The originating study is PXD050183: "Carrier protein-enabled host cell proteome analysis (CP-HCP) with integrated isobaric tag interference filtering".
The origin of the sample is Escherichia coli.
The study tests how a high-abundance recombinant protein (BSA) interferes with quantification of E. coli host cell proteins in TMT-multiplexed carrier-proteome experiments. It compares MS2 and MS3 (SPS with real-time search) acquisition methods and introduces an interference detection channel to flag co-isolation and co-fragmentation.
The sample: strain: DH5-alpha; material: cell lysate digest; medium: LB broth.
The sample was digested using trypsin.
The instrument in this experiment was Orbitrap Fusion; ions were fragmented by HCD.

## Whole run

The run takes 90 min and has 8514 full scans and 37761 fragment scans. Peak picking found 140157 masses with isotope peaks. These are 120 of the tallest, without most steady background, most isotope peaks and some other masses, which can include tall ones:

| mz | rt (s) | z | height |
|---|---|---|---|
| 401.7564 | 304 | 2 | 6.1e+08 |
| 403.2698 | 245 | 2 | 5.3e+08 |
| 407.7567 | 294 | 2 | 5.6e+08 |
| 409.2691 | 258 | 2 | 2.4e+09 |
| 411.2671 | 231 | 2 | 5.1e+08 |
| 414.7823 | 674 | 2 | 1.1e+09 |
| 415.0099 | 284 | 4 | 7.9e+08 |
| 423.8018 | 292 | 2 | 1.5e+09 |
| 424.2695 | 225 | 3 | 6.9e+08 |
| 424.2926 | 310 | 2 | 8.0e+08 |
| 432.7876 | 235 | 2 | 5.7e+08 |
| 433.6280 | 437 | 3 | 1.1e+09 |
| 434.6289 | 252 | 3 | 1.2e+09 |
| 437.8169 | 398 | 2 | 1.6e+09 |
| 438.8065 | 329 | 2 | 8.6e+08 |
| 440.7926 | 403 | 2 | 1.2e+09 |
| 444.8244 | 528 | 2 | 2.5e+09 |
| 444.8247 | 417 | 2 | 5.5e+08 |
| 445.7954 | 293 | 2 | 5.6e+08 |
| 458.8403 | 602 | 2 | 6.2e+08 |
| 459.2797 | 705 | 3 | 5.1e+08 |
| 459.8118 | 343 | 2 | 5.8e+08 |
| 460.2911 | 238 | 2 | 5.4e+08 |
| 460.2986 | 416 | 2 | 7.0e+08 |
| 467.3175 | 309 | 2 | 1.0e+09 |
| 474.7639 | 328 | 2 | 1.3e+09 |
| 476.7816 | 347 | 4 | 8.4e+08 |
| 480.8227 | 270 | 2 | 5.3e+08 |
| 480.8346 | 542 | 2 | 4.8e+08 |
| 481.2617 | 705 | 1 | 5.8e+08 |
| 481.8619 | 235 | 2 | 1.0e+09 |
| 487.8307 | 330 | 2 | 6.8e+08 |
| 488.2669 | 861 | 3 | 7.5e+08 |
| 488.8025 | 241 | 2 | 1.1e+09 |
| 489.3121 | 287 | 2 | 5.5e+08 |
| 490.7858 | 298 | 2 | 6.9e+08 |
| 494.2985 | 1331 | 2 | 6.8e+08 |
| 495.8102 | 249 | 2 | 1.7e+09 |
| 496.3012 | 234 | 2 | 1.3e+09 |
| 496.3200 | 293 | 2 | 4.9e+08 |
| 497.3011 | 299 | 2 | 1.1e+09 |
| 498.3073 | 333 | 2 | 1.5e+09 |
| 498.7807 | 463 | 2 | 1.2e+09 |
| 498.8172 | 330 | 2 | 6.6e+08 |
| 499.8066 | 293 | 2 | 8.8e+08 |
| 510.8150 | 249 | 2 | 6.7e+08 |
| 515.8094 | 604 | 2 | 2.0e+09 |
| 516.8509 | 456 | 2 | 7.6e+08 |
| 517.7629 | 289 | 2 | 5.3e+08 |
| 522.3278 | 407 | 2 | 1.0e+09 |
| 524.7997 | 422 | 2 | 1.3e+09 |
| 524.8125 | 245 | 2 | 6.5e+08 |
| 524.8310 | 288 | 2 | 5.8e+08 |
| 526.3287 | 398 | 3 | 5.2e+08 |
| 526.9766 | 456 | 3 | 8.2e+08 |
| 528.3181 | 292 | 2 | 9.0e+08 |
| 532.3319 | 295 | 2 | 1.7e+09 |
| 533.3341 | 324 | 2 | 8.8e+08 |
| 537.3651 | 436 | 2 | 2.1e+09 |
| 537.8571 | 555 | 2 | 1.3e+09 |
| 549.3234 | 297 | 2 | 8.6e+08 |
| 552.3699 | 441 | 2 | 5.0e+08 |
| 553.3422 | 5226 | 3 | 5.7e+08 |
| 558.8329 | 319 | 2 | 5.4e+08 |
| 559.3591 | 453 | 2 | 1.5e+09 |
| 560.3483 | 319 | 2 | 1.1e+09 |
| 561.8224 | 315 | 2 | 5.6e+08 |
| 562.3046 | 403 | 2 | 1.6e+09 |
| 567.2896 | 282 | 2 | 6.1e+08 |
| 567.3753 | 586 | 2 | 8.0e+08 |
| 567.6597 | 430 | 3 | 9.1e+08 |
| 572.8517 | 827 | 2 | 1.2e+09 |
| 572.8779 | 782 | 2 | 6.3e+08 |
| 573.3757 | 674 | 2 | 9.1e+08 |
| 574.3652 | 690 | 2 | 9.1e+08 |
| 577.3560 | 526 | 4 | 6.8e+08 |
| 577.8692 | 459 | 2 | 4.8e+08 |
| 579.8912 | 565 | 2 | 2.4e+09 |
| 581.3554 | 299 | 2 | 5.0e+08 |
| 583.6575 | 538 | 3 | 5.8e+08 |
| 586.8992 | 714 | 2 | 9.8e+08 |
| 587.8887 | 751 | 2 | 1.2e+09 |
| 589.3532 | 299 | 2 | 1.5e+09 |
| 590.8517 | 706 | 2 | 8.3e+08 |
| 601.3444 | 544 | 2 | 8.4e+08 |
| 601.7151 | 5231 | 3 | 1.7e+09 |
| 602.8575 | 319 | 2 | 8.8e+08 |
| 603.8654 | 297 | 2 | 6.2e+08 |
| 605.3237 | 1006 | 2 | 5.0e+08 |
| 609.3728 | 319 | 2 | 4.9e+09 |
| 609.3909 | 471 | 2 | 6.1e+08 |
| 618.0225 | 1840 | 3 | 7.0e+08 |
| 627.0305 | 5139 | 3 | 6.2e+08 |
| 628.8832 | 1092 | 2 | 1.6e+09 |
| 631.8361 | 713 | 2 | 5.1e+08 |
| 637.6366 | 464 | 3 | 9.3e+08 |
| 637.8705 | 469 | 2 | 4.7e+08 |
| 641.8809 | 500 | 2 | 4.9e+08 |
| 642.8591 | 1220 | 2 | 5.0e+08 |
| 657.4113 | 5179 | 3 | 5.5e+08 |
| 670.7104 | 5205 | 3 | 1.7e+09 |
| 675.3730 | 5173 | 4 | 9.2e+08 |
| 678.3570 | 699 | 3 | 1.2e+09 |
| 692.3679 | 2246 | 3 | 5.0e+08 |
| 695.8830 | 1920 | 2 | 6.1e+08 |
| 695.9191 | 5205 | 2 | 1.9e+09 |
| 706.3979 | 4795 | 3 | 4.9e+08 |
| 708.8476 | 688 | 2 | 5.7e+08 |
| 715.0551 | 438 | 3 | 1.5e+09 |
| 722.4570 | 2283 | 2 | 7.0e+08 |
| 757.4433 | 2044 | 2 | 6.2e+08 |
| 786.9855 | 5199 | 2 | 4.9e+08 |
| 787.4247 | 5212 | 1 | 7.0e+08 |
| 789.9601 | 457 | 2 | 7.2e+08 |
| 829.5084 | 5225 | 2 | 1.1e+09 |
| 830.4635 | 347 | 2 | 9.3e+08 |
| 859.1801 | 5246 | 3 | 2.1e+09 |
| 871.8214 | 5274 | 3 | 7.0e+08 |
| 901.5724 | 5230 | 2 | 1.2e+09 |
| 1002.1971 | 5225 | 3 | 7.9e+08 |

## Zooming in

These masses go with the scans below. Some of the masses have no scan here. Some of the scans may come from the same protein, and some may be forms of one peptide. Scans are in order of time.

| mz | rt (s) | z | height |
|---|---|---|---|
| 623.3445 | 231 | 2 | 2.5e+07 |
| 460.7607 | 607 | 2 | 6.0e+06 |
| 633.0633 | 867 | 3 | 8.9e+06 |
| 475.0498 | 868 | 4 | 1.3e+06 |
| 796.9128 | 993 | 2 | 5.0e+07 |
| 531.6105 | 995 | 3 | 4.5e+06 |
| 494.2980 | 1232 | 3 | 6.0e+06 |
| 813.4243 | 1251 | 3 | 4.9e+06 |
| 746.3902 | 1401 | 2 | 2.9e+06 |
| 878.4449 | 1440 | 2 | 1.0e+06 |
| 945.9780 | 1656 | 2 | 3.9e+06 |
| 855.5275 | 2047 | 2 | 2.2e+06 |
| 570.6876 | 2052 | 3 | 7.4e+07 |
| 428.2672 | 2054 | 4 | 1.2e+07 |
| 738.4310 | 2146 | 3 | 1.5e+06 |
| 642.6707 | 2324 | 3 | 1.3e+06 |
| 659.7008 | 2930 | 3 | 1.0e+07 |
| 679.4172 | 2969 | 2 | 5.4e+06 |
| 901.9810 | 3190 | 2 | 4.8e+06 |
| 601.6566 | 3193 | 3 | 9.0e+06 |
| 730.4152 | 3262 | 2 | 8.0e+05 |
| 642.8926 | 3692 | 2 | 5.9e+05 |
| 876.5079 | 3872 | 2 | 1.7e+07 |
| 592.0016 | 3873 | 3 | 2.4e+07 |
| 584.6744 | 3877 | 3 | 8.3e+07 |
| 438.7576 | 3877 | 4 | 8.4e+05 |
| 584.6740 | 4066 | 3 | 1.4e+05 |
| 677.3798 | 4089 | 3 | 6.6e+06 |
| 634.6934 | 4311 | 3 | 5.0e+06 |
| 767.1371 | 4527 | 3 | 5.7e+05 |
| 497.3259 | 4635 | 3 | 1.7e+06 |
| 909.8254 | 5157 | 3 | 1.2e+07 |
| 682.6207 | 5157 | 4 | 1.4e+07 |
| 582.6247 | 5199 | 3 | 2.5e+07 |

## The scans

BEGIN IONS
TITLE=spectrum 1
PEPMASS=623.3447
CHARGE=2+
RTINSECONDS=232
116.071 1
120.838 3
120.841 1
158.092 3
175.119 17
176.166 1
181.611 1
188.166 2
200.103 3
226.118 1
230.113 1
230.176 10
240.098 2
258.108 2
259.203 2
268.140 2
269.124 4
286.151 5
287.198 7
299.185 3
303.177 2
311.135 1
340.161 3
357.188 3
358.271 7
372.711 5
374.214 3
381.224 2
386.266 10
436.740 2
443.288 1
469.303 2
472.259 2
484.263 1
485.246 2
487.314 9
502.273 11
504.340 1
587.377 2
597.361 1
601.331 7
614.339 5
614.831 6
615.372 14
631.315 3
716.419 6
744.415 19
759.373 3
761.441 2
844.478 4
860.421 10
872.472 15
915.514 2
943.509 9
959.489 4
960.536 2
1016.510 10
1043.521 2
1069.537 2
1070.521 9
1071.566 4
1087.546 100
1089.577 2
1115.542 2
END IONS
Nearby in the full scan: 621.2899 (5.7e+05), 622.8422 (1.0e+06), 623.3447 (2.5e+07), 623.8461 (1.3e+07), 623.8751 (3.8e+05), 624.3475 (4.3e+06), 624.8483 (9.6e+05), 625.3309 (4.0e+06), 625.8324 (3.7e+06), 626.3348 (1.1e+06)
Proposed peptide: (+229.16)-GVTQEQAQR, confident
Source protein: NADP-dependent malic enzyme (maeB, P76558)
Marked peaks: 744.415 = b5+, 175.119 = y1+, 872.472 = b6+, 615.372 = b4+, 502.273 = y4+, 860.421 = y7+, 943.509 = b7+, 614.831 = precursor-NH3++, 286.151 = y2-NH3+, 614.339 = precursor-H2O++, 959.489 = y8+, 1071.566 = b8+, 844.478 = a6+, 759.373 = y6+, 200.103 = QA internal, 357.188 = y3-NH3+, 631.315 = y5+, 374.214 = y3+, 158.092 = y1-NH3+, 915.514 = a7+, 303.177 = y2+, 258.108 = QE internal, 240.098 = QE-H2O internal, 485.246 = y4-NH3+, 230.113 = TQ internal, 597.361 = b4-H2O+, 484.263 = y4-H2O+

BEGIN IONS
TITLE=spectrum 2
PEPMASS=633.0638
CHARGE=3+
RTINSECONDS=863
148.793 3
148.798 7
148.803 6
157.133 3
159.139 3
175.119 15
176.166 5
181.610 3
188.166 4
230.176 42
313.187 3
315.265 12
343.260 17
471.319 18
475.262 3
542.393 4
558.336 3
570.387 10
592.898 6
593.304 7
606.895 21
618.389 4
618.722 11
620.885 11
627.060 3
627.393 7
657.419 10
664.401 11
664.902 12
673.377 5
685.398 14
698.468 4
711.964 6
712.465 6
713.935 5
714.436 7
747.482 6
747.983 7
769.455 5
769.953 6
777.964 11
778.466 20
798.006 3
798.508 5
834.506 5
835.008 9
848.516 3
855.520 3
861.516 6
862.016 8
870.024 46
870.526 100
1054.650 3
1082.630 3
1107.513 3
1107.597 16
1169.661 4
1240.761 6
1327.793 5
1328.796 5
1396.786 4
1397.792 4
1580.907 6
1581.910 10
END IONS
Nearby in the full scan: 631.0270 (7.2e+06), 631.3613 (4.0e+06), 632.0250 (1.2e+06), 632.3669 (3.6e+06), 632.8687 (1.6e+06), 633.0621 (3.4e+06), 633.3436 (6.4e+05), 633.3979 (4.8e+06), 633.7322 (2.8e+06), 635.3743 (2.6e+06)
Proposed peptide: (+229.16)-IQVSPTK(+229.16)PLATQR, confident
Source protein: NADP-dependent malic enzyme (maeB, P76558)
Marked peaks: 606.895 = b7++, 471.319 = b2+, 343.260 = b1+, 175.119 = y1+, 685.398 = y6+, 315.265 = a1+, 664.902 = y10++ isotope, 664.401 = y10++, 620.885 = y9++, 777.964 = y12++, 657.419 = b4+, 570.387 = b3+, 862.016 = b12++, 627.393 = precursor-NH3+++, 747.983 = b10++ isotope, 714.436 = y11++ isotope, 769.953 = y12-NH3++ isotope, 1240.761 = y9+, 747.482 = b10++, 712.465 = b9++ isotope, 711.964 = b9++, 769.455 = y12-NH3++, 1328.796 = y10+ isotope, 1327.793 = y10+, 713.935 = y11++, 798.508 = b11++ isotope, 542.393 = a3+, 627.060 = precursor-H2O+++, 798.006 = b11++, 855.520 = b6+, 475.262 = y4+

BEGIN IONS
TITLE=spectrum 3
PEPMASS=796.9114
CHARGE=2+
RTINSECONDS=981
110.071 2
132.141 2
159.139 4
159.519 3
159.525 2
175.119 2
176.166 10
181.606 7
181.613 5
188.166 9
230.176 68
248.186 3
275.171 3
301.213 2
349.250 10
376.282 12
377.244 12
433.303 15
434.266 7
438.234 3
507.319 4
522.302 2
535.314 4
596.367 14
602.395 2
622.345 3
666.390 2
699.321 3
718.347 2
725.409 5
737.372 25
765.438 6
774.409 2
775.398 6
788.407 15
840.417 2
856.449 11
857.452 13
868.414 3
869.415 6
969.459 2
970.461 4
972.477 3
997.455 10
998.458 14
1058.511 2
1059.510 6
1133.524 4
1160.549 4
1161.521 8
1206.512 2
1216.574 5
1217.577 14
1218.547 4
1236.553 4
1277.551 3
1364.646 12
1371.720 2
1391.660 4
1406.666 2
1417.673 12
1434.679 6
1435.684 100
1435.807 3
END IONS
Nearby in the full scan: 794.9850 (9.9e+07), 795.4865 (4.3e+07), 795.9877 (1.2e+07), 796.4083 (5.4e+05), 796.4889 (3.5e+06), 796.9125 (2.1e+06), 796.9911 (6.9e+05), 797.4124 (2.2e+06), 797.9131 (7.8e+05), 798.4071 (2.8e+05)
Proposed peptide: (+229.16)-FGTSDMEYGK(+229.16), confident
Source protein: Phosphopentomutase (deoB, P0A6K8)
Marked peaks: 737.372 = b5+, 433.303 = y2+, 788.407 = precursor-NH3++, 596.367 = y3+, 376.282 = y1+, 377.244 = b1+, 856.449 = y5+, 349.250 = a1+, 997.455 = b7+, 434.266 = b2+, 725.409 = y4+, 1216.574 = y9+, 507.319 = a3+, 535.314 = b3+, 622.345 = b4+, 868.414 = b6+, 969.459 = a7+, 840.417 = a6+, 1058.511 = y7+

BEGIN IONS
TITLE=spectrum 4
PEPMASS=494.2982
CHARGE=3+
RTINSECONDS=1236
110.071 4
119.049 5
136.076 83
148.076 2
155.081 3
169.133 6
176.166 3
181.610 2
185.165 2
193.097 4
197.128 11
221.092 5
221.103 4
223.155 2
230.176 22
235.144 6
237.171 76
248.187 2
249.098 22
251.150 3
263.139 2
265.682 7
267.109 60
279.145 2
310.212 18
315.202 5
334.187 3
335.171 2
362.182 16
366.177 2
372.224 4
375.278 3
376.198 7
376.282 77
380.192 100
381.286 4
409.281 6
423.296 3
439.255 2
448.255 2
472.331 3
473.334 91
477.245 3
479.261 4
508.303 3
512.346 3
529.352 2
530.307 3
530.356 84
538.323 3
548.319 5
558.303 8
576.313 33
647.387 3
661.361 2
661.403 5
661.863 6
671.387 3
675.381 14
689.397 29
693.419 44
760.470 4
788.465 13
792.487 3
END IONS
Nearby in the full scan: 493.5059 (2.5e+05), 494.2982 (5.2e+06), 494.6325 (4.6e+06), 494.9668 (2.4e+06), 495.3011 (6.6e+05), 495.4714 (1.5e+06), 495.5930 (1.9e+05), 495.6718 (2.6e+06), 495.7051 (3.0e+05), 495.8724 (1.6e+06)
Proposed peptide: EHIPVLVYGPK(+229.16), confident
Source protein: Phosphopentomutase (deoB, P0A6K8)
Marked peaks: 380.192 = b3+, 473.334 = y2+, 530.356 = y3+, 136.076 = immonium Y, 376.282 = y1+, 237.171 = y2++, 267.109 = b2+, 693.419 = y4+, 576.313 = b5+, 689.397 = b6+, 249.098 = b2-H2O+, 310.212 = IPV internal, 362.182 = b3-H2O+, 788.465 = b7+, 197.128 = PV internal, 558.303 = b5-H2O+, 265.682 = y3++, 235.144 = VY-CO internal, 409.281 = PVLV internal, 169.133 = PV-CO internal, 661.403 = a6+, 548.319 = a5+, 221.092 = YG internal, 193.097 = YG-CO internal, 110.071 = immonium H, 251.150 = HI internal, 512.346 = y3-H2O+, 792.487 = y5+, 423.296 = IPVL internal, 477.245 = b4+, 671.387 = b6-H2O+, 155.081 = GP internal, 223.155 = HI-CO internal, 263.139 = VY internal

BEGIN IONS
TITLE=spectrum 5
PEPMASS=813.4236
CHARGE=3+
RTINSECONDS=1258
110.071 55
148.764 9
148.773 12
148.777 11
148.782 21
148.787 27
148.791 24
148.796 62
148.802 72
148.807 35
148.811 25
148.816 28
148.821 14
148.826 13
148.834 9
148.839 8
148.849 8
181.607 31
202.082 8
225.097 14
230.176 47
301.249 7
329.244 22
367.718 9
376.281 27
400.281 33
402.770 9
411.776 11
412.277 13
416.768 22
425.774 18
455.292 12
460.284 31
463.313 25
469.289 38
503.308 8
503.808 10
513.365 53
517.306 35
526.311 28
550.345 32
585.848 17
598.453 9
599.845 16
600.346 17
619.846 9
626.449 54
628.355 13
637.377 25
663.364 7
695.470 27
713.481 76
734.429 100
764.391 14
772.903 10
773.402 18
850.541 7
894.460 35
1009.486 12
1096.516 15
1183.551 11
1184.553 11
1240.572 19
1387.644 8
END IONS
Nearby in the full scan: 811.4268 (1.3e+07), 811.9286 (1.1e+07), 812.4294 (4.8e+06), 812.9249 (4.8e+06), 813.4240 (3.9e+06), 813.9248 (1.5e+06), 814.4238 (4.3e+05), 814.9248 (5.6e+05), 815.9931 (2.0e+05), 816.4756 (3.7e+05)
Proposed peptide: (+229.16)-VALLSHSNFGSSDC(+57.02)PSSSK(+229.16), confident
Source protein: NADP-dependent malic enzyme (maeB, P76558)
Marked peaks: 734.429 = y5+, 713.481 = b5+, 110.071 = immonium H, 626.449 = b4+, 513.365 = b3+, 469.289 = b7++, 894.460 = y6+, 517.306 = b8-H2O++, 400.281 = b2+, 550.345 = y3+, 460.284 = b7-H2O++, 526.311 = b8++, 376.281 = y1+, 695.470 = b5-H2O+, 637.377 = y4+, 463.313 = y2+, 329.244 = b1+, 416.768 = b6-H2O++, 1240.572 = y10+, 773.402 = b13++ isotope, 425.774 = b6++, 600.346 = b9++ isotope, 599.845 = b9++, 1096.516 = y8+, 225.097 = SH internal, 764.391 = b13-NH3++, 628.355 = b10++, 1009.486 = y7+, 1184.553 = y9+ isotope, 1183.551 = y9+, 772.903 = b13++, 367.718 = y5++, 598.453 = a4+, 619.846 = b10-NH3++, 202.082 = SN internal, 1387.644 = y11+, 663.364 = b11-NH3++, 301.249 = a1+, 850.541 = b6+

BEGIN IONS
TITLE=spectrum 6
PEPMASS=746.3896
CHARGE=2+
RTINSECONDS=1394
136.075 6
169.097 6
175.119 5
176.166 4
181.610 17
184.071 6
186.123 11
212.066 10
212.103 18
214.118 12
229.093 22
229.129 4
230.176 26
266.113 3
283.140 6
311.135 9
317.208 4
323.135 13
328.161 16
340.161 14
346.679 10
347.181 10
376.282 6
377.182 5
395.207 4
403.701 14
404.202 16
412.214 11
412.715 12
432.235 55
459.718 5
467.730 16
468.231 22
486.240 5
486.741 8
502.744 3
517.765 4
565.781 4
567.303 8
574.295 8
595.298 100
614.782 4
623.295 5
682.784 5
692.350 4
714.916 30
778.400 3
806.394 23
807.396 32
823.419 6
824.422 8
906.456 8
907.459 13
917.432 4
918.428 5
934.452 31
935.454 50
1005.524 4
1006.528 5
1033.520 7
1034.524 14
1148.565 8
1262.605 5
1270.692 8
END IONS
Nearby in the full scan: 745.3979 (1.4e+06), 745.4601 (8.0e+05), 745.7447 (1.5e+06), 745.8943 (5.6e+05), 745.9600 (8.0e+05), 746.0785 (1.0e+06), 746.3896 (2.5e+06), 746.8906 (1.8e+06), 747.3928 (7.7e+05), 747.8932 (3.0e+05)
Proposed peptide: (+229.16)-SDYPNQVNNVL, confident
Source protein: NADP-dependent malic enzyme (maeB, P76558)
Marked peaks: 595.298 = b3+, 432.235 = b2+, 934.452 = b6+, 806.394 = b5+, 328.161 = VNN internal, 340.161 = PNQ internal, 906.456 = a6+, 567.303 = a3+, 1033.520 = b7+, 136.075 = immonium Y, 918.428 = b6-NH3+ isotope, 917.432 = b6-NH3+, 317.208 = b1+, 1005.524 = a7+, 692.350 = b4+, 778.400 = a5+

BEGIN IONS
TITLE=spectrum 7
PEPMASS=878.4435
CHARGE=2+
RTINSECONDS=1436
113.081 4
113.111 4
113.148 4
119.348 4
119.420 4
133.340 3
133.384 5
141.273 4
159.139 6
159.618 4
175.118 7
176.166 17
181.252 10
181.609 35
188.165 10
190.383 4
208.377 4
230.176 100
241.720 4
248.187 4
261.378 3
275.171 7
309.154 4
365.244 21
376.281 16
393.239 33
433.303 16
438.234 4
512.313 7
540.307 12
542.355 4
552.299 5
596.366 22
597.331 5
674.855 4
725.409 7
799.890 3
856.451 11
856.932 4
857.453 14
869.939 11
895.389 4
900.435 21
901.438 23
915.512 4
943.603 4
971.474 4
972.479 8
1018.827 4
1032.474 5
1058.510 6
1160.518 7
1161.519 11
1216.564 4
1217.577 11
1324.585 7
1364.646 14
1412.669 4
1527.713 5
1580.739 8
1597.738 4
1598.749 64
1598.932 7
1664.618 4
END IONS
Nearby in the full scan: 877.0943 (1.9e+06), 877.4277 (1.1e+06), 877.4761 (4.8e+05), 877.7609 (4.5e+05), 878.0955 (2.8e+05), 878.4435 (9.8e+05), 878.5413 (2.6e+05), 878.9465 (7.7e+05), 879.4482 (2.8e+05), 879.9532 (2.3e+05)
Compared with scan 3, this peptide measures about 163.06 Da heavier. Shared peaks include scan 3's y1+, y2+, y3+, y4+, y5+, y7+ and y9+. Moved by the same mass: scan 3's b1+ to 540.307 (b2+ here), b2+ to 597.331 (b3+ here), b5+ to 900.435 (b6+ here), b7+ to 1160.518 (b8+ here).
Proposed peptide: (+229.16)-YFGTSDMEYGK(+229.16), confident
Source protein: Phosphopentomutase (deoB, P0A6K8)
Marked peaks: 393.239 = b1+, 901.438 = b6+ isotope, 596.366 = y3+, 900.435 = b6+, 365.244 = a1+, 376.281 = y1+, 433.303 = y2+, 540.307 = b2+, 869.939 = precursor-NH3++, 856.451 = y5+, 1160.518 = b8+, 725.409 = y4+, 512.313 = a2+, 1058.510 = y7+, 597.331 = b3+, 1216.564 = y9+, 971.474 = y6+

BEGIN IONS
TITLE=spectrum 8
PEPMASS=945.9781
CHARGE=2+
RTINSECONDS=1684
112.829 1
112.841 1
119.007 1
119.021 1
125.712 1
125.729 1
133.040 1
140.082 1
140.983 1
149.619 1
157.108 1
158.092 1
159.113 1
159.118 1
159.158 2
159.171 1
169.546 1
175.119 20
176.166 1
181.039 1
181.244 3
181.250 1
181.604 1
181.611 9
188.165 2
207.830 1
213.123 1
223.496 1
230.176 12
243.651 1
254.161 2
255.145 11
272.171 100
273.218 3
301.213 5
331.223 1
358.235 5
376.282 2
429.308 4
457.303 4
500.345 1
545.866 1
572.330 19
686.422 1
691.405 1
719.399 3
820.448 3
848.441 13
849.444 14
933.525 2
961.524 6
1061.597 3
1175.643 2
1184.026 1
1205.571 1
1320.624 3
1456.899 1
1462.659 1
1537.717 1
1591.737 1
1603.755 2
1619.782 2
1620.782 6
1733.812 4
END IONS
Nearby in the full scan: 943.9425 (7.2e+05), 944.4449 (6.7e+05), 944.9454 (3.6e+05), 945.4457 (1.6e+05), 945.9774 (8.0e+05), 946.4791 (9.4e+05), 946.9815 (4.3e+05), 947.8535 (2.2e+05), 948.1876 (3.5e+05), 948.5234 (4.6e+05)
Proposed peptide: (+229.16)-AGVDFEIVNNESDPR, confident
Source protein: NADP-dependent malic enzyme (maeB, P76558)
Marked peaks: 272.171 = y2+, 175.119 = y1+, 572.330 = b4+, 849.444 = b6+ isotope, 848.441 = b6+, 255.145 = y2-NH3+, 961.524 = b7+, 301.213 = b1+, 358.235 = b2+, 429.308 = a3+, 457.303 = b3+, 273.218 = a1+, 820.448 = a6+, 719.399 = b5+, 254.161 = y2-H2O+, 1619.782 = b13+, 933.525 = a7+, 158.092 = y1-NH3+, 157.108 = y1-H2O+, 691.405 = a5+

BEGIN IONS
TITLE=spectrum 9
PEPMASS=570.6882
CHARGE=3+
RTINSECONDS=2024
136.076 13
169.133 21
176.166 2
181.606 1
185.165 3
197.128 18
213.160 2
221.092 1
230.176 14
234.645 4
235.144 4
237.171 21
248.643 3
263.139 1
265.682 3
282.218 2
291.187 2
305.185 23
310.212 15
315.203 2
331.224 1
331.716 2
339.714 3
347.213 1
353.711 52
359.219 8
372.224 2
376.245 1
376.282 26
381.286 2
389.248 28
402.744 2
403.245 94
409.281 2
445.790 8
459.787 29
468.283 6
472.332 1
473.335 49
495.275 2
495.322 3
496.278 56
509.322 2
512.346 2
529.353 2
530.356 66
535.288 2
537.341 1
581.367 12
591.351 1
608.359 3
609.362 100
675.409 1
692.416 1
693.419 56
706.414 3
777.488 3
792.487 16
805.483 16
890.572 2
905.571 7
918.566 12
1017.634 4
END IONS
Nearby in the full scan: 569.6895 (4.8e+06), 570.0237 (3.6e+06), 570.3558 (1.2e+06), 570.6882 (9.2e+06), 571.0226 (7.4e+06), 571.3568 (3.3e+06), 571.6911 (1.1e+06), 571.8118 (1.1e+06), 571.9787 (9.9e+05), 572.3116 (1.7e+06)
Compared with scan 4, this peptide measures about 229.17 Da heavier. Shared peaks include scan 4's y1+, y2+, y2++, y3+, y3++, y4+ and y5+. Shifted by that mass: that scan's b2+ to 496.278, b3+ to 609.362, b4+ to 706.414, b5+ to 805.483, b6+ to 918.566.
Proposed peptide: (+229.16)-EHIPVLVYGPK(+229.16), confident
Source protein: Phosphopentomutase (deoB, P0A6K8)
Marked peaks: 609.362 = b3+, 403.245 = b5++, 530.356 = y3+, 693.419 = y4+, 496.278 = b2+, 353.711 = b4++, 473.335 = y2+, 459.787 = b6++, 376.282 = y1+, 305.185 = b3++, 237.171 = y2++, 169.133 = PV-CO internal, 197.128 = PV internal, 792.487 = y5+, 805.483 = b5+, 310.212 = IPV internal, 136.076 = immonium Y, 581.367 = a3+, 918.566 = b6+, 359.219 = b1+, 905.571 = y6+, 468.283 = a2+, 1017.634 = b7+, 235.144 = VY-CO internal, 706.414 = b4+, 185.165 = VL-CO internal, 777.488 = a5+, 248.643 = b2++, 265.682 = y3++, 890.572 = a6+, 512.346 = y3-H2O+, 509.322 = b7++, 213.160 = VL internal, 221.092 = YG internal, 591.351 = b3-H2O+, 263.139 = VY internal, 331.224 = a1+, 347.213 = y4++, 675.409 = y4-H2O+

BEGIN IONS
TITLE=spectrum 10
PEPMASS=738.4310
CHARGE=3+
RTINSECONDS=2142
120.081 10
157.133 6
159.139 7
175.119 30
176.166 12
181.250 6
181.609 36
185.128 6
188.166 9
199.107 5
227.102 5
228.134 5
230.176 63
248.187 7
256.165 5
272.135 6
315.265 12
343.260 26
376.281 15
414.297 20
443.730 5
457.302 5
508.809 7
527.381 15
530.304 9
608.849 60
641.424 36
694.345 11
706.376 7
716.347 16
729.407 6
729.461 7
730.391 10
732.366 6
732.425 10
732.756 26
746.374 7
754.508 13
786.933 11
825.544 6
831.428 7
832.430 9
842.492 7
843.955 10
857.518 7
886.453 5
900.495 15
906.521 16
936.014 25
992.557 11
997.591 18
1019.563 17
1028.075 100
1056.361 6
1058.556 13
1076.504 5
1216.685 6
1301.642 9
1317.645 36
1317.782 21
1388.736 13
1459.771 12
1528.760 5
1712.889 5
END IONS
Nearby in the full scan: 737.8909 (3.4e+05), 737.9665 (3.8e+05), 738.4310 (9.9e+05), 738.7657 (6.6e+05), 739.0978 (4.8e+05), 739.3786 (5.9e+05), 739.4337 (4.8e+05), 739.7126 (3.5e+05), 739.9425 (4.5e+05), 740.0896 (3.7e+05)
Proposed peptide: (+229.16)-IALNIAGDAEK(+229.16)EQINR, confident
Source protein: Selenocysteine-specific elongation factor (selB, P14081)
Marked peaks: 608.849 = y8++, 641.424 = b4+, 175.119 = y1+, 732.756 = precursor-NH3+++, 343.260 = b1+, 936.014 = y15++, 414.297 = b2+, 997.591 = b8+, 906.521 = b13++, 900.495 = y14++, 527.381 = b3+, 1388.736 = y10+, 754.508 = b5+, 315.265 = a1+, 1459.771 = y11+, 786.933 = y12++, 843.955 = y13++, 730.391 = y11++, 732.425 = precursor-H2O+++, 530.304 = y4+, 842.492 = b12++, 508.809 = y6++, 272.135 = y2-NH3+, 185.128 = AL internal, 825.544 = b6+, 1216.685 = y8+, 157.133 = AL-CO internal, 228.134 = LN internal

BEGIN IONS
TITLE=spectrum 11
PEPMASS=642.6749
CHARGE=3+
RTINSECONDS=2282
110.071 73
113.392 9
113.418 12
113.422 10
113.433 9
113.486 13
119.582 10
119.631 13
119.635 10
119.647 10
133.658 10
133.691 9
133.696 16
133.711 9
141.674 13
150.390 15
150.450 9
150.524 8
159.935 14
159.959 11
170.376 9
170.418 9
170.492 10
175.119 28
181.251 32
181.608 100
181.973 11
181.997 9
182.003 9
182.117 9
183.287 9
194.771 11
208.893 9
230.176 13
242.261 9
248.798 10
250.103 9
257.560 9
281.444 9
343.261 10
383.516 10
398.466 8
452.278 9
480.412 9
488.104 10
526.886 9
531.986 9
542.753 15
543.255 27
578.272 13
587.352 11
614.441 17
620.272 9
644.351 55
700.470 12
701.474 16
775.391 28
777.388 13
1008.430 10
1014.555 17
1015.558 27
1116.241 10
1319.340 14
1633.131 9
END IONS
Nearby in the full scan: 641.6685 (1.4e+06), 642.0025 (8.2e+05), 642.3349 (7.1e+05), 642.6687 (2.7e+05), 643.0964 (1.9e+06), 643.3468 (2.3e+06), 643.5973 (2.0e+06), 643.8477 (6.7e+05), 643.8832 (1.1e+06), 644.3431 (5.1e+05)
Proposed peptide: (+229.16)-IDGEMHGDAALVEAIR, confident
Source protein: NADP-dependent malic enzyme (maeB, P76558)
Marked peaks: 110.071 = immonium H, 644.351 = b4+, 175.119 = y1+, 775.391 = b5+, 1014.555 = y10+, 542.753 = b8++, 578.272 = b9++, 587.352 = y5+, 343.261 = b1+

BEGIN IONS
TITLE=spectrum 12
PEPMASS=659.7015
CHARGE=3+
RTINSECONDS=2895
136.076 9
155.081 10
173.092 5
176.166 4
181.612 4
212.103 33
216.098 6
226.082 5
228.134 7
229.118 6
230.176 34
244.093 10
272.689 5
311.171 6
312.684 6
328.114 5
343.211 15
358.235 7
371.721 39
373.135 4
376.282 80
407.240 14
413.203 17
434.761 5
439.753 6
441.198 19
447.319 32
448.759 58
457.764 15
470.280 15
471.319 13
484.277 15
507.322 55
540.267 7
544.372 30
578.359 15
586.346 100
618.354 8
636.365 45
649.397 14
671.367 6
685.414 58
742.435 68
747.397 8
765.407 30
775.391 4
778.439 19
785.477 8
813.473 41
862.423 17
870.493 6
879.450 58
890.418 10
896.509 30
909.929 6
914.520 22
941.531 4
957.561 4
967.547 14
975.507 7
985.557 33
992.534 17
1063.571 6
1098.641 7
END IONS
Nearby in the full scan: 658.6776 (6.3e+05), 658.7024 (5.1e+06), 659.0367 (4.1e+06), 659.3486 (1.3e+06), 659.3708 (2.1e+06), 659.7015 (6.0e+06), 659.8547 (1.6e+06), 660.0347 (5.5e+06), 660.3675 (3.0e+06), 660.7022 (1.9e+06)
Proposed peptide: (+229.16)-GALDVGATAINEEMK(+229.16), confident
Source protein: NADP-dependent malic enzyme (maeB, P76558)
Marked peaks: 586.346 = b4+, 376.282 = y1+, 742.435 = b6+, 685.414 = b5+, 879.450 = y5+, 507.322 = y2+, 636.365 = y3+, 813.473 = b7+, 985.557 = b9+, 765.407 = y4+, 896.509 = b8-H2O+, 914.520 = b8+, 862.423 = y5-NH3+, 992.534 = y6+, 967.547 = b9-H2O+, 471.319 = b3+, 155.081 = AT-H2O internal, 244.093 = NE internal, 785.477 = a7+, 618.354 = y3-H2O+, 747.397 = y4-H2O+, 975.507 = y6-NH3+, 1098.641 = b10+, 228.134 = IN internal, 358.235 = b2+, 229.118 = LD internal, 216.098 = NE-CO internal, 1063.571 = y7+, 226.082 = NE-H2O internal, 173.092 = AT internal, 373.135 = NEE internal, 957.561 = a9+

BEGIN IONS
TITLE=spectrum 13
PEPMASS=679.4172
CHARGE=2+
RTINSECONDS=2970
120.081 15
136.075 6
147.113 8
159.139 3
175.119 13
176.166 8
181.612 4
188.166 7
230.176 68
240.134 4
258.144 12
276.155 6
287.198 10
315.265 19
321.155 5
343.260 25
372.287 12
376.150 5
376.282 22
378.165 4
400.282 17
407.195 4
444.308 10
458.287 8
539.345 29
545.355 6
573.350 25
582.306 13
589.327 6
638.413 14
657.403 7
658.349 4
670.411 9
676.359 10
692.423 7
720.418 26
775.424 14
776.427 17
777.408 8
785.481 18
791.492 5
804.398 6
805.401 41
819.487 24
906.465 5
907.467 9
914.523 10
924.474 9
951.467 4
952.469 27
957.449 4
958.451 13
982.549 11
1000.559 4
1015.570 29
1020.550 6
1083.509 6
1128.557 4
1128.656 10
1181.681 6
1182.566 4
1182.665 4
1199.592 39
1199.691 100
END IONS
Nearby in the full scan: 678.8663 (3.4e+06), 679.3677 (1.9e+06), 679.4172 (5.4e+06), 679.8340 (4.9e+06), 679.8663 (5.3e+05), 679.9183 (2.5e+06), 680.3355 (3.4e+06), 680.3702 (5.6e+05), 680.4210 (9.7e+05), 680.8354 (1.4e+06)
Proposed peptide: (+229.16)-LTEFVYK(+229.16), confident
Source protein: NADP-dependent malic enzyme (maeB, P76558)
Marked peaks: 1015.570 = y6+, 539.345 = y2+, 720.418 = b4+, 573.350 = b3+, 343.260 = b1+, 819.487 = b5+, 376.282 = y1+, 315.265 = a1+, 785.481 = y4+, 120.081 = immonium F, 638.413 = y3+, 982.549 = b6+, 444.308 = b2+, 914.523 = y5+, 670.411 = precursor-H2O++, 692.423 = a4+, 136.075 = immonium Y, 545.355 = a3+, 791.492 = a5+

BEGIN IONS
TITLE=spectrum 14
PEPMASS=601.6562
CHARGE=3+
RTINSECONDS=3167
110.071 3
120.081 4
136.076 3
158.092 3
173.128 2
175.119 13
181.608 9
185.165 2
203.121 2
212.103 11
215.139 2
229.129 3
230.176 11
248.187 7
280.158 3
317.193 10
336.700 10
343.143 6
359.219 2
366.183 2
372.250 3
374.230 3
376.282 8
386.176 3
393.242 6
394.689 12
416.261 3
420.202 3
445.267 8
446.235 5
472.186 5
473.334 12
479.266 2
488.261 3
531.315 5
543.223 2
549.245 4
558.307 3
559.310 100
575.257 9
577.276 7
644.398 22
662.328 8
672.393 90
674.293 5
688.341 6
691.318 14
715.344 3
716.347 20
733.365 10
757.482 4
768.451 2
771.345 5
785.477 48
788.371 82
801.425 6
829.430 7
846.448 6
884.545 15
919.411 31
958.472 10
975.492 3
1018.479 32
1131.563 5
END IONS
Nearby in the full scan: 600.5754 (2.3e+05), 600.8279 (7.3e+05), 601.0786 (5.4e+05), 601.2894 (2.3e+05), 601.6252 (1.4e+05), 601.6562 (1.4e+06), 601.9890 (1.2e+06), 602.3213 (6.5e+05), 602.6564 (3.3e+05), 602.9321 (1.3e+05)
Proposed peptide: (+229.16)-GSANILVMPNMEAAR, confident
Source protein: NADP-dependent malic enzyme (maeB, P76558)
Marked peaks: 672.393 = b5+, 788.371 = y7+, 785.477 = b6+, 1018.479 = y9+, 919.411 = y8+, 884.545 = b7+, 691.318 = y6+, 175.119 = y1+, 394.689 = y7++, 212.103 = PN internal, 317.193 = y3+, 577.276 = y5+, 343.143 = MPN internal, 771.345 = y7-NH3+, 674.293 = y6-NH3+, 1131.563 = y10+, 446.235 = y4+, 472.186 = PNME internal, 386.176 = y7-NH3++, 229.129 = y2-NH3+, 158.092 = y1-NH3+, 543.223 = PNMEA internal, 768.451 = b6-NH3+

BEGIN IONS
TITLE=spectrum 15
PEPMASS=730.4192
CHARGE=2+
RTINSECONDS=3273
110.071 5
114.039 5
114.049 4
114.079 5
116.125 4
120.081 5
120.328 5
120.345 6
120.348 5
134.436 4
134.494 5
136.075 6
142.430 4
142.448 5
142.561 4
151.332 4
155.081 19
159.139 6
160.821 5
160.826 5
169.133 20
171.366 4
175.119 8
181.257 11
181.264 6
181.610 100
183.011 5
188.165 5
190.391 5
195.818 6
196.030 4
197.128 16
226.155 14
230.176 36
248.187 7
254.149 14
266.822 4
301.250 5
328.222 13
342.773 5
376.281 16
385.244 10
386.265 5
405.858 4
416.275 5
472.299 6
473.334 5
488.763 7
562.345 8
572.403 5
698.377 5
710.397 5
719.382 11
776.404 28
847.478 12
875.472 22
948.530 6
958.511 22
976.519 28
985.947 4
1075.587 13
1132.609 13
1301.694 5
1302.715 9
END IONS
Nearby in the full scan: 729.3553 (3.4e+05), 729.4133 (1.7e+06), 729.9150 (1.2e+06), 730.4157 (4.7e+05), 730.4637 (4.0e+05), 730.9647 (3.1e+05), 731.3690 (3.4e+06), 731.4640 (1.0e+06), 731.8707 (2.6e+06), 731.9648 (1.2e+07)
Proposed peptide: (+229.16)-VSSSEGVTVGPVL, confident
Source protein: NADP-dependent malic enzyme (maeB, P76558)
Marked peaks: 976.519 = b8+, 776.404 = b6+, 875.472 = b7+, 958.511 = b8-H2O+, 254.149 = VGP internal, 1132.609 = b10+, 328.222 = y3+, 1075.587 = b9+, 847.478 = a7+, 719.382 = b5+, 385.244 = y4+, 948.530 = a8+, 416.275 = b2+

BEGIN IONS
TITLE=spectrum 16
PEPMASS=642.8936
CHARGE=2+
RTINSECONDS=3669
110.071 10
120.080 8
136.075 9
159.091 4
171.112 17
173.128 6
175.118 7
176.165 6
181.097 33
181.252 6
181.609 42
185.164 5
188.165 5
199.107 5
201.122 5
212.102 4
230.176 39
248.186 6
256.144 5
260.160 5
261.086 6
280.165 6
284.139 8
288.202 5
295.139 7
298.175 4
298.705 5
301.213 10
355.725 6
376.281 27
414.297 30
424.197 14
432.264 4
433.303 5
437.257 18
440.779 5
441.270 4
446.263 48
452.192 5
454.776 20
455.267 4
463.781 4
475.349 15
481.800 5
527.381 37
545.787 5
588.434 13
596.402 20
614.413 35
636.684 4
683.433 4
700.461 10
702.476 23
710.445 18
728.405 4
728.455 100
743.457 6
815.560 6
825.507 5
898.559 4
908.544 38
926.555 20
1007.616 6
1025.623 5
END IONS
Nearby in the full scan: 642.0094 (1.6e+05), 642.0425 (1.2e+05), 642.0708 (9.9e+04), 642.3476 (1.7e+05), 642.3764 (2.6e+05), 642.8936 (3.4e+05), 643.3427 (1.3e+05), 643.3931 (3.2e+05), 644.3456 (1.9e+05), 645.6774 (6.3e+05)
Proposed peptide: (+229.16)-ALISNPTVIGA, confident
Source protein: NADP-dependent malic enzyme (maeB, P76558)
Marked peaks: 728.455 = b5+, 908.544 = b7-H2O+, 527.381 = b3+, 614.413 = b4+, 414.297 = b2+, 596.402 = b4-H2O+, 926.555 = b7+, 710.445 = b5-H2O+, 301.213 = b1+, 700.461 = a5+, 1007.616 = b8-H2O+, 260.160 = y3+, 825.507 = b6+, 1025.623 = b8+, 898.559 = a7+

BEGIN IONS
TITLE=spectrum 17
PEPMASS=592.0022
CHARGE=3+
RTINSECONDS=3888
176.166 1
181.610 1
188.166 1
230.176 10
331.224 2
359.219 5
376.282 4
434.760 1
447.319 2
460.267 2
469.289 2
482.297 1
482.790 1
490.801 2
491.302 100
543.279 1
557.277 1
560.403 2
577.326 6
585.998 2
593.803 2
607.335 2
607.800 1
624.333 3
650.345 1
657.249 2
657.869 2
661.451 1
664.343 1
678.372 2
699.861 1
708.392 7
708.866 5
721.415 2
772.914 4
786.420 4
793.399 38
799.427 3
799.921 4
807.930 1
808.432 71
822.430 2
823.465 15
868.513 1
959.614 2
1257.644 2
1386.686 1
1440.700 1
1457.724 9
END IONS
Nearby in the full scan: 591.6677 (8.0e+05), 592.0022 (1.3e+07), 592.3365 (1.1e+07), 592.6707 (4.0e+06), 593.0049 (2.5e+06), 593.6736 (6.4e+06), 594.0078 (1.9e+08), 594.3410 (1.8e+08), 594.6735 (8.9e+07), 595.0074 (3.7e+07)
Proposed peptide: unassigned

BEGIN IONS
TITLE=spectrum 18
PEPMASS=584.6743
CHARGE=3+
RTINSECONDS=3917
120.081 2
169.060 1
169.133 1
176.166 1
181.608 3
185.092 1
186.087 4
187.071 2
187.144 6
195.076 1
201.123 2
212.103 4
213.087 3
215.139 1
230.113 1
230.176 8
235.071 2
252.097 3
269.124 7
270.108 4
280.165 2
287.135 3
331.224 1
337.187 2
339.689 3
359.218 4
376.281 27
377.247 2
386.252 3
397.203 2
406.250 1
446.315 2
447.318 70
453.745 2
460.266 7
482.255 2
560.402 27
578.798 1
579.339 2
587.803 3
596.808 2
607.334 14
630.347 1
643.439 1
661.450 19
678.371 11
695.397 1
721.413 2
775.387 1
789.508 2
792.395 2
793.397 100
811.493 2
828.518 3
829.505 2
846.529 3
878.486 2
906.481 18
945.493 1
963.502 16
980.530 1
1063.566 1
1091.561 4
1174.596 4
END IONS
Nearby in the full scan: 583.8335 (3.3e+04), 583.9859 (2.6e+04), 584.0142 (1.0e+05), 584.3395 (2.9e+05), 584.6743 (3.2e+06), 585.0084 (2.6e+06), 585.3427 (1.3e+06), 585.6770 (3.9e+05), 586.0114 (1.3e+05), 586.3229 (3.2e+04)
Proposed peptide: (+229.16)-ETFADIGQTLAK(+229.16), confident
Source protein: Phosphopentomutase (deoB, P0A6K8)
Marked peaks: 793.397 = b5+, 447.318 = y2+, 376.281 = y1+, 560.402 = y3+, 661.450 = y4+, 906.481 = b6+, 963.502 = b7+, 607.334 = b3+, 678.371 = b4+, 269.124 = GQT-H2O internal, 460.266 = b2+, 187.144 = TL-CO internal, 359.218 = b1+, 186.087 = GQ internal, 1091.561 = b8+, 212.103 = QT-H2O internal, 1174.596 = b9-H2O+, 828.518 = y6-H2O+, 287.135 = GQT internal, 846.529 = y6+, 386.252 = y5-H2O++, 187.071 = AD internal, 579.339 = a3+, 829.505 = y6-NH3+, 789.508 = y5+, 120.081 = immonium F, 878.486 = a6+, 215.139 = TL internal, 643.439 = y4-H2O+, 230.113 = QT internal, 1063.566 = a8+, 775.387 = b5-H2O+, 945.493 = b7-H2O+, 331.224 = y4++

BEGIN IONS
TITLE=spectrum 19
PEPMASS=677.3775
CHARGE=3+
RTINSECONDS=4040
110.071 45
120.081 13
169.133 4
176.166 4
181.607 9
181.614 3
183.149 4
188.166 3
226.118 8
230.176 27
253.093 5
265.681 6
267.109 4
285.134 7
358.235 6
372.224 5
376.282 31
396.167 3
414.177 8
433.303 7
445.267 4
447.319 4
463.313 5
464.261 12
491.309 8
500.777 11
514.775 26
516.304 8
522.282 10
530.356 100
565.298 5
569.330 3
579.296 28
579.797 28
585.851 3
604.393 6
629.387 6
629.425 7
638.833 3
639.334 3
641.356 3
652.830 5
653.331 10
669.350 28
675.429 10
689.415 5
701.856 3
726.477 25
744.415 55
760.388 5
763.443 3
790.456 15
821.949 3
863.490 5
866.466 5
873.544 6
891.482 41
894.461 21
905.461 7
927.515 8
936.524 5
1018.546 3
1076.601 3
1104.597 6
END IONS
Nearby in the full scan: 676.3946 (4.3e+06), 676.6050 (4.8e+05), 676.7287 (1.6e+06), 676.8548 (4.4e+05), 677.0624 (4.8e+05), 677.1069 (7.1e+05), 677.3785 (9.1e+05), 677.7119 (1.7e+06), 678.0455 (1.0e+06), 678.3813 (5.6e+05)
Proposed peptide: (+229.16)-QSALDFHEFPVPGK(+229.16), confident
Source protein: NADP-dependent malic enzyme (maeB, P76558)
Marked peaks: 530.356 = y3+, 744.415 = b5+, 110.071 = immonium H, 891.482 = b6+, 376.282 = y1+, 579.797 = b8++ isotope, 579.296 = b8++, 514.775 = b7++, 726.477 = y5+, 120.081 = immonium F, 516.304 = b3+, 433.303 = y2+, 629.425 = y4+, 873.544 = y6+, 629.387 = b4+, 358.235 = b1+, 265.681 = y3++, 652.830 = b9++, 863.490 = a6+, 445.267 = b2+

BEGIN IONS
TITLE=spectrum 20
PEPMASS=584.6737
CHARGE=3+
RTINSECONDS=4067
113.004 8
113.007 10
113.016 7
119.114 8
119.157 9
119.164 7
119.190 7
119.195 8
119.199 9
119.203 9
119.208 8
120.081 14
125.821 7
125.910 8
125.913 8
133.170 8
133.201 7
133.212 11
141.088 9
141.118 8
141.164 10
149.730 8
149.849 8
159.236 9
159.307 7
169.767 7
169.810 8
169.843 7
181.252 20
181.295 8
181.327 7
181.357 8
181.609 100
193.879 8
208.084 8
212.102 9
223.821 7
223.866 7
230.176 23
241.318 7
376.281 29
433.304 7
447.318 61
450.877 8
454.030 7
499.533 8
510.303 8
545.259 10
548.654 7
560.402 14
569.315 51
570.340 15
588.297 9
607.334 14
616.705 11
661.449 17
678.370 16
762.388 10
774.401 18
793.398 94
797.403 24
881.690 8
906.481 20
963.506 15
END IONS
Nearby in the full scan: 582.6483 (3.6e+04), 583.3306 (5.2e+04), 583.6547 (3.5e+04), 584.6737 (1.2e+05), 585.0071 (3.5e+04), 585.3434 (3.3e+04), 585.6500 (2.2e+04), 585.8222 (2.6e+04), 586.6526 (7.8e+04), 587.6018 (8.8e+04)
The same precursor as scan 18, but 2 min later. Recurring here: scan 18's b4+, b5+, b6+, b7+, y1+, y2+, y3+ and y4+.
Proposed peptide: (+229.16)-ETFADIGQTLAK(+229.16), confident
Source protein: Phosphopentomutase (deoB, P0A6K8)
Marked peaks: 793.398 = b5+, 447.318 = y2+, 376.281 = y1+, 906.481 = b6+, 661.449 = y4+, 678.370 = b4+, 963.506 = b7+, 607.334 = b3+, 120.081 = immonium F, 560.402 = y3+

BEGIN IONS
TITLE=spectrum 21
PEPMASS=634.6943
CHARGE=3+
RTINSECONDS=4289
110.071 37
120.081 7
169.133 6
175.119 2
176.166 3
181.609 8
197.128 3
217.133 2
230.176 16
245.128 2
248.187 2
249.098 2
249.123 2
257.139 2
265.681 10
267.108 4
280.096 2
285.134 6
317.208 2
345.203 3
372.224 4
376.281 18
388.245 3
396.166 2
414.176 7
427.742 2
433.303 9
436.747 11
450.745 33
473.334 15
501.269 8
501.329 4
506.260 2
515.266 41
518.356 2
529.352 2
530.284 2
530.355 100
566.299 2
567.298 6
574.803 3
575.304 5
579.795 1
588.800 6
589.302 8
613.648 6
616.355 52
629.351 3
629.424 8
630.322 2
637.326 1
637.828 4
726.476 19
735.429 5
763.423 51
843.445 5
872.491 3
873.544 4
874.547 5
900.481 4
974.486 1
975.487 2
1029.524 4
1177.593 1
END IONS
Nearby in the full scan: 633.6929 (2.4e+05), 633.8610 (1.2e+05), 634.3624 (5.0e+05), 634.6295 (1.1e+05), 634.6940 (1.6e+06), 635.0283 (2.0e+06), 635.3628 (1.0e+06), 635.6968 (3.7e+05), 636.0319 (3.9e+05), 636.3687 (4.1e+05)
Compared with scan 19, the neutral mass is about 128.05 Da lighter. The peaks in common include that scan's y1+, y2+, y3+, y3++, y4+, y5+ and y6+. Moved by the same mass, divided by the ion's charge: that scan's b3+ to 388.245 (b2+ here), b4+ to 501.329 (b3+ here), b5+ to 616.355 (b4+ here), b6+ to 763.423 (b5+ here), b7++ to 450.745 (b6++ here).
Proposed peptide: (+229.16)-SALDFHEFPVPGK(+229.16), confident
Source protein: NADP-dependent malic enzyme (maeB, P76558)
Marked peaks: 530.355 = y3+, 616.355 = b4+, 763.423 = b5+, 515.266 = b7++, 110.071 = immonium H, 450.745 = b6++, 726.476 = y5+, 376.281 = y1+, 473.334 = a3+, 265.681 = y3++, 433.303 = y2+, 629.424 = y4+, 589.302 = b8++ isotope, 120.081 = immonium F, 169.133 = PV-CO internal, 285.134 = FH internal, 588.800 = b8++, 735.429 = a5+, 873.544 = y6+, 900.481 = b6+, 267.108 = HE internal, 1029.524 = b7+, 501.329 = b3+, 388.245 = b2+, 197.128 = PV internal, 872.491 = a6+, 317.208 = b1+, 257.139 = FH-CO internal, 245.128 = FP internal, 217.133 = FP-CO internal, 506.260 = b7-H2O++, 249.098 = HE-H2O internal, 579.795 = b8-H2O++, 637.326 = b9++

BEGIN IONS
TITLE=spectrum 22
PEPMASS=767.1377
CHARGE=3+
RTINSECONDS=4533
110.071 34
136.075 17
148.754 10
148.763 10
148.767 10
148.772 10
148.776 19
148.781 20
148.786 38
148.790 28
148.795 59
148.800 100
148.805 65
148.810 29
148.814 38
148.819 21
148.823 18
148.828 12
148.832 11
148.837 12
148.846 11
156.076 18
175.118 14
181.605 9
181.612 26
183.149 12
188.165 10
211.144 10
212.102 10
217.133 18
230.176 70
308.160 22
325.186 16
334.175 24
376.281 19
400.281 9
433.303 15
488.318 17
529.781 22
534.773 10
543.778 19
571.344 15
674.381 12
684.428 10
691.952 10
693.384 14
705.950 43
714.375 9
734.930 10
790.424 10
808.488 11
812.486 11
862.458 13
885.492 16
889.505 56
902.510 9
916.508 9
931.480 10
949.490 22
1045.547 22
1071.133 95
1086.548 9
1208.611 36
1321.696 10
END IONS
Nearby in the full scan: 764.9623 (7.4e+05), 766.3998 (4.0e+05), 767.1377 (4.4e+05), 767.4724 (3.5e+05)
Proposed peptide: (+229.16)-GLGNIGALAGK(+229.16)PVMEGK(+229.16), fairly confident
Source protein: NADP-dependent malic enzyme (maeB, P76558)
Marked peaks: 889.505 = y6+, 705.950 = b11++, 376.281 = y1+, 571.344 = b4+, 433.303 = y2+, 693.384 = y4+, 808.488 = y12++, 812.486 = b7+, 684.428 = b5+, 400.281 = b2+

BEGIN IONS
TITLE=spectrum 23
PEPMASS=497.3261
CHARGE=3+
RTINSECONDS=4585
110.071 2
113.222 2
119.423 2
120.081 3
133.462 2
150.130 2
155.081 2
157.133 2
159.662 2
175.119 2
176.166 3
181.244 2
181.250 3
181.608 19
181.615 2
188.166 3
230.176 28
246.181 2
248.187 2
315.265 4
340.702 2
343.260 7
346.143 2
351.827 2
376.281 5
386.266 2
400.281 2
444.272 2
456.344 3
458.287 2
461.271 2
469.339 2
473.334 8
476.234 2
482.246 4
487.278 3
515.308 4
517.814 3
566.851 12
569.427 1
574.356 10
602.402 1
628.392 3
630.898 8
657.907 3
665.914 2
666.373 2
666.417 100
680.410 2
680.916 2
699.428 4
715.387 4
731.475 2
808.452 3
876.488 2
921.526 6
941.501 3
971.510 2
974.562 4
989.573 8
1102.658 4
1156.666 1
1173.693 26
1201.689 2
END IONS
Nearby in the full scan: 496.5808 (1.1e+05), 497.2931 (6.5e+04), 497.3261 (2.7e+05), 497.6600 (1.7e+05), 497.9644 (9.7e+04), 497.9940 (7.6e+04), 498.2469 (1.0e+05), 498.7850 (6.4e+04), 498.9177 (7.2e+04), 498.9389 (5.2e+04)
Proposed peptide: (+229.16)-LLLIEK(+229.16)M(+15.99)R, leaning
Source protein: Selenocysteine-specific elongation factor (selB, P14081), if the peptide is right
Marked peaks: 574.356 = y7++, 343.260 = b1+, 921.526 = y5+, 315.265 = a1+, 456.344 = b2+, 808.452 = y4+, 517.814 = y6++, 461.271 = y5++, 175.119 = y1+, 569.427 = b3+

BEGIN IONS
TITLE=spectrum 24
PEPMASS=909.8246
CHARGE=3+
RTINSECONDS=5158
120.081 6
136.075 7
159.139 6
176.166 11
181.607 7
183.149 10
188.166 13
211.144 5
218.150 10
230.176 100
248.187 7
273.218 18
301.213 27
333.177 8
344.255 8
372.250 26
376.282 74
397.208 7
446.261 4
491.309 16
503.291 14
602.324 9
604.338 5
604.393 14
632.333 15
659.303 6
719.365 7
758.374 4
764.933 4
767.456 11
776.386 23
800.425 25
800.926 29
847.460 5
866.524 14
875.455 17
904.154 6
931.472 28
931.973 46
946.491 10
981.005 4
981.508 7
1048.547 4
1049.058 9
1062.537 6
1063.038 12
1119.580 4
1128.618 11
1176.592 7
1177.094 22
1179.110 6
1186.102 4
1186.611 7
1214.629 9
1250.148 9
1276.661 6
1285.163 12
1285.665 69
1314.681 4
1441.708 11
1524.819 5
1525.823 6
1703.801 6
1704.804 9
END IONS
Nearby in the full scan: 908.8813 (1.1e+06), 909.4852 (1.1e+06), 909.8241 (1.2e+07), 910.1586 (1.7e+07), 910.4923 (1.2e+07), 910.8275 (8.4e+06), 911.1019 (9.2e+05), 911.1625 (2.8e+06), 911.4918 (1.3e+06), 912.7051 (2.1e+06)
Proposed peptide: (+229.16)-AAMESGVATRPIADFDVYIDK(+229.16), confident
Source protein: NADP-dependent malic enzyme (maeB, P76558)
Marked peaks: 376.282 = y1+, 931.973 = b16++ isotope, 800.926 = b14++ isotope, 931.472 = b16++, 301.213 = b1+, 372.250 = b2+, 800.425 = b14++, 776.386 = b6+, 273.218 = a1+, 875.455 = b7+, 491.309 = y2+, 632.333 = b4+, 866.524 = y5+, 503.291 = b3+, 604.393 = y3+, 1063.038 = b18++ isotope, 767.456 = y4+, 1128.618 = y7+, 946.491 = b8+, 183.149 = PI-CO internal, 602.324 = b10++, 344.255 = a2+, 1186.611 = b10-NH3+, 397.208 = PIAD internal, 981.508 = b17++ isotope, 136.075 = immonium Y, 719.365 = b5+, 1176.592 = b20++, 1525.823 = y11+ isotope, 1062.537 = b18++, 659.303 = PIADFD internal, 904.154 = precursor-NH3+++, 120.081 = immonium F, 847.460 = a7+, 211.144 = PI internal, 1524.819 = y11+, 604.338 = a4+, 758.374 = b6-H2O+, 1314.681 = y9+, 981.005 = b17++

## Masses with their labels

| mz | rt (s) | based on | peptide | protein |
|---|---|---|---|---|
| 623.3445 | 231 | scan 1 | (+229.16)-GVTQEQAQR | maeB |
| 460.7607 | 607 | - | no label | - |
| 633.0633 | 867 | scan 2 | (+229.16)-IQVSPTK(+229.16)PLATQR | maeB |
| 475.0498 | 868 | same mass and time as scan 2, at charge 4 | (+229.16)-IQVSPTK(+229.16)PLATQR | maeB |
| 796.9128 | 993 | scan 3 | (+229.16)-FGTSDMEYGK(+229.16) | deoB |
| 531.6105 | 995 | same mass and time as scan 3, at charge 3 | (+229.16)-FGTSDMEYGK(+229.16) | deoB |
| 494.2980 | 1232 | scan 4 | EHIPVLVYGPK(+229.16) | deoB |
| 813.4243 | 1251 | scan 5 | (+229.16)-VALLSHSNFGSSDC(+57.02)PSSSK(+229.16) | maeB |
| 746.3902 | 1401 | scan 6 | (+229.16)-SDYPNQVNNVL | maeB |
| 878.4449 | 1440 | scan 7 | (+229.16)-YFGTSDMEYGK(+229.16) | deoB |
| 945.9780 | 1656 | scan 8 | (+229.16)-AGVDFEIVNNESDPR | maeB |
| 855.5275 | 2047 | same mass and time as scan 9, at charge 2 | (+229.16)-EHIPVLVYGPK(+229.16) | deoB |
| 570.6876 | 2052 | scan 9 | (+229.16)-EHIPVLVYGPK(+229.16) | deoB |
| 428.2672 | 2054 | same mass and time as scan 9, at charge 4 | (+229.16)-EHIPVLVYGPK(+229.16) | deoB |
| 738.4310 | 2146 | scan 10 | (+229.16)-IALNIAGDAEK(+229.16)EQINR | selB |
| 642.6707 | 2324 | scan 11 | (+229.16)-IDGEMHGDAALVEAIR | maeB |
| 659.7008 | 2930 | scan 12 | (+229.16)-GALDVGATAINEEMK(+229.16) | maeB |
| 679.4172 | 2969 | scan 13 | (+229.16)-LTEFVYK(+229.16) | maeB |
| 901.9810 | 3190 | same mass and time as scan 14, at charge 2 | (+229.16)-GSANILVMPNMEAAR | maeB |
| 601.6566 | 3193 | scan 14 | (+229.16)-GSANILVMPNMEAAR | maeB |
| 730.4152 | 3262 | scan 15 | (+229.16)-VSSSEGVTVGPVL | maeB |
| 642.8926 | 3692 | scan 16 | (+229.16)-ALISNPTVIGA | maeB |
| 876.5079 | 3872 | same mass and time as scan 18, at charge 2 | (+229.16)-ETFADIGQTLAK(+229.16) | deoB |
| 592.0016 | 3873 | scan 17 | no label | - |
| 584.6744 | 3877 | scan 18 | (+229.16)-ETFADIGQTLAK(+229.16) | deoB |
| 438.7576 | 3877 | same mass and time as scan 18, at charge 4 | (+229.16)-ETFADIGQTLAK(+229.16) | deoB |
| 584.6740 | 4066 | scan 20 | (+229.16)-ETFADIGQTLAK(+229.16) | deoB |
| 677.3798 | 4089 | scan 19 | (+229.16)-QSALDFHEFPVPGK(+229.16) | maeB |
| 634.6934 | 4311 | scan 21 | (+229.16)-SALDFHEFPVPGK(+229.16) | maeB |
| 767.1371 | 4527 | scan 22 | (+229.16)-GLGNIGALAGK(+229.16)PVMEGK(+229.16) | maeB |
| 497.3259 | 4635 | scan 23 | (+229.16)-LLLIEK(+229.16)M(+15.99)R (uncertain) | selB, if the peptide is right |
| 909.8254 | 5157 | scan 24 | (+229.16)-AAMESGVATRPIADFDVYIDK(+229.16) | maeB |
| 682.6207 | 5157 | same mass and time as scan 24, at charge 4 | (+229.16)-AAMESGVATRPIADFDVYIDK(+229.16) | maeB |
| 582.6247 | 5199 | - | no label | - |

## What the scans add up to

- Scans 1, 2, 5, 6, 8, 11, 12, 13, 14, 15, 16, 19, 21, 22 and 24: 15 peptides of NADP-dependent malic enzyme (maeB, P76558). These scans cover residues 7-33, 78-94, 312-322, 330-344, 399-426, 492-506, 522-541, 629-647, 664-679, 690-704 and 712-724 of its 759 residues.
- Scans 3, 4, 7, 9, 18 and 20: 4 peptides of Phosphopentomutase (deoB, P0A6K8). These scans cover residues 362-372 and 382-404 of its 407 residues.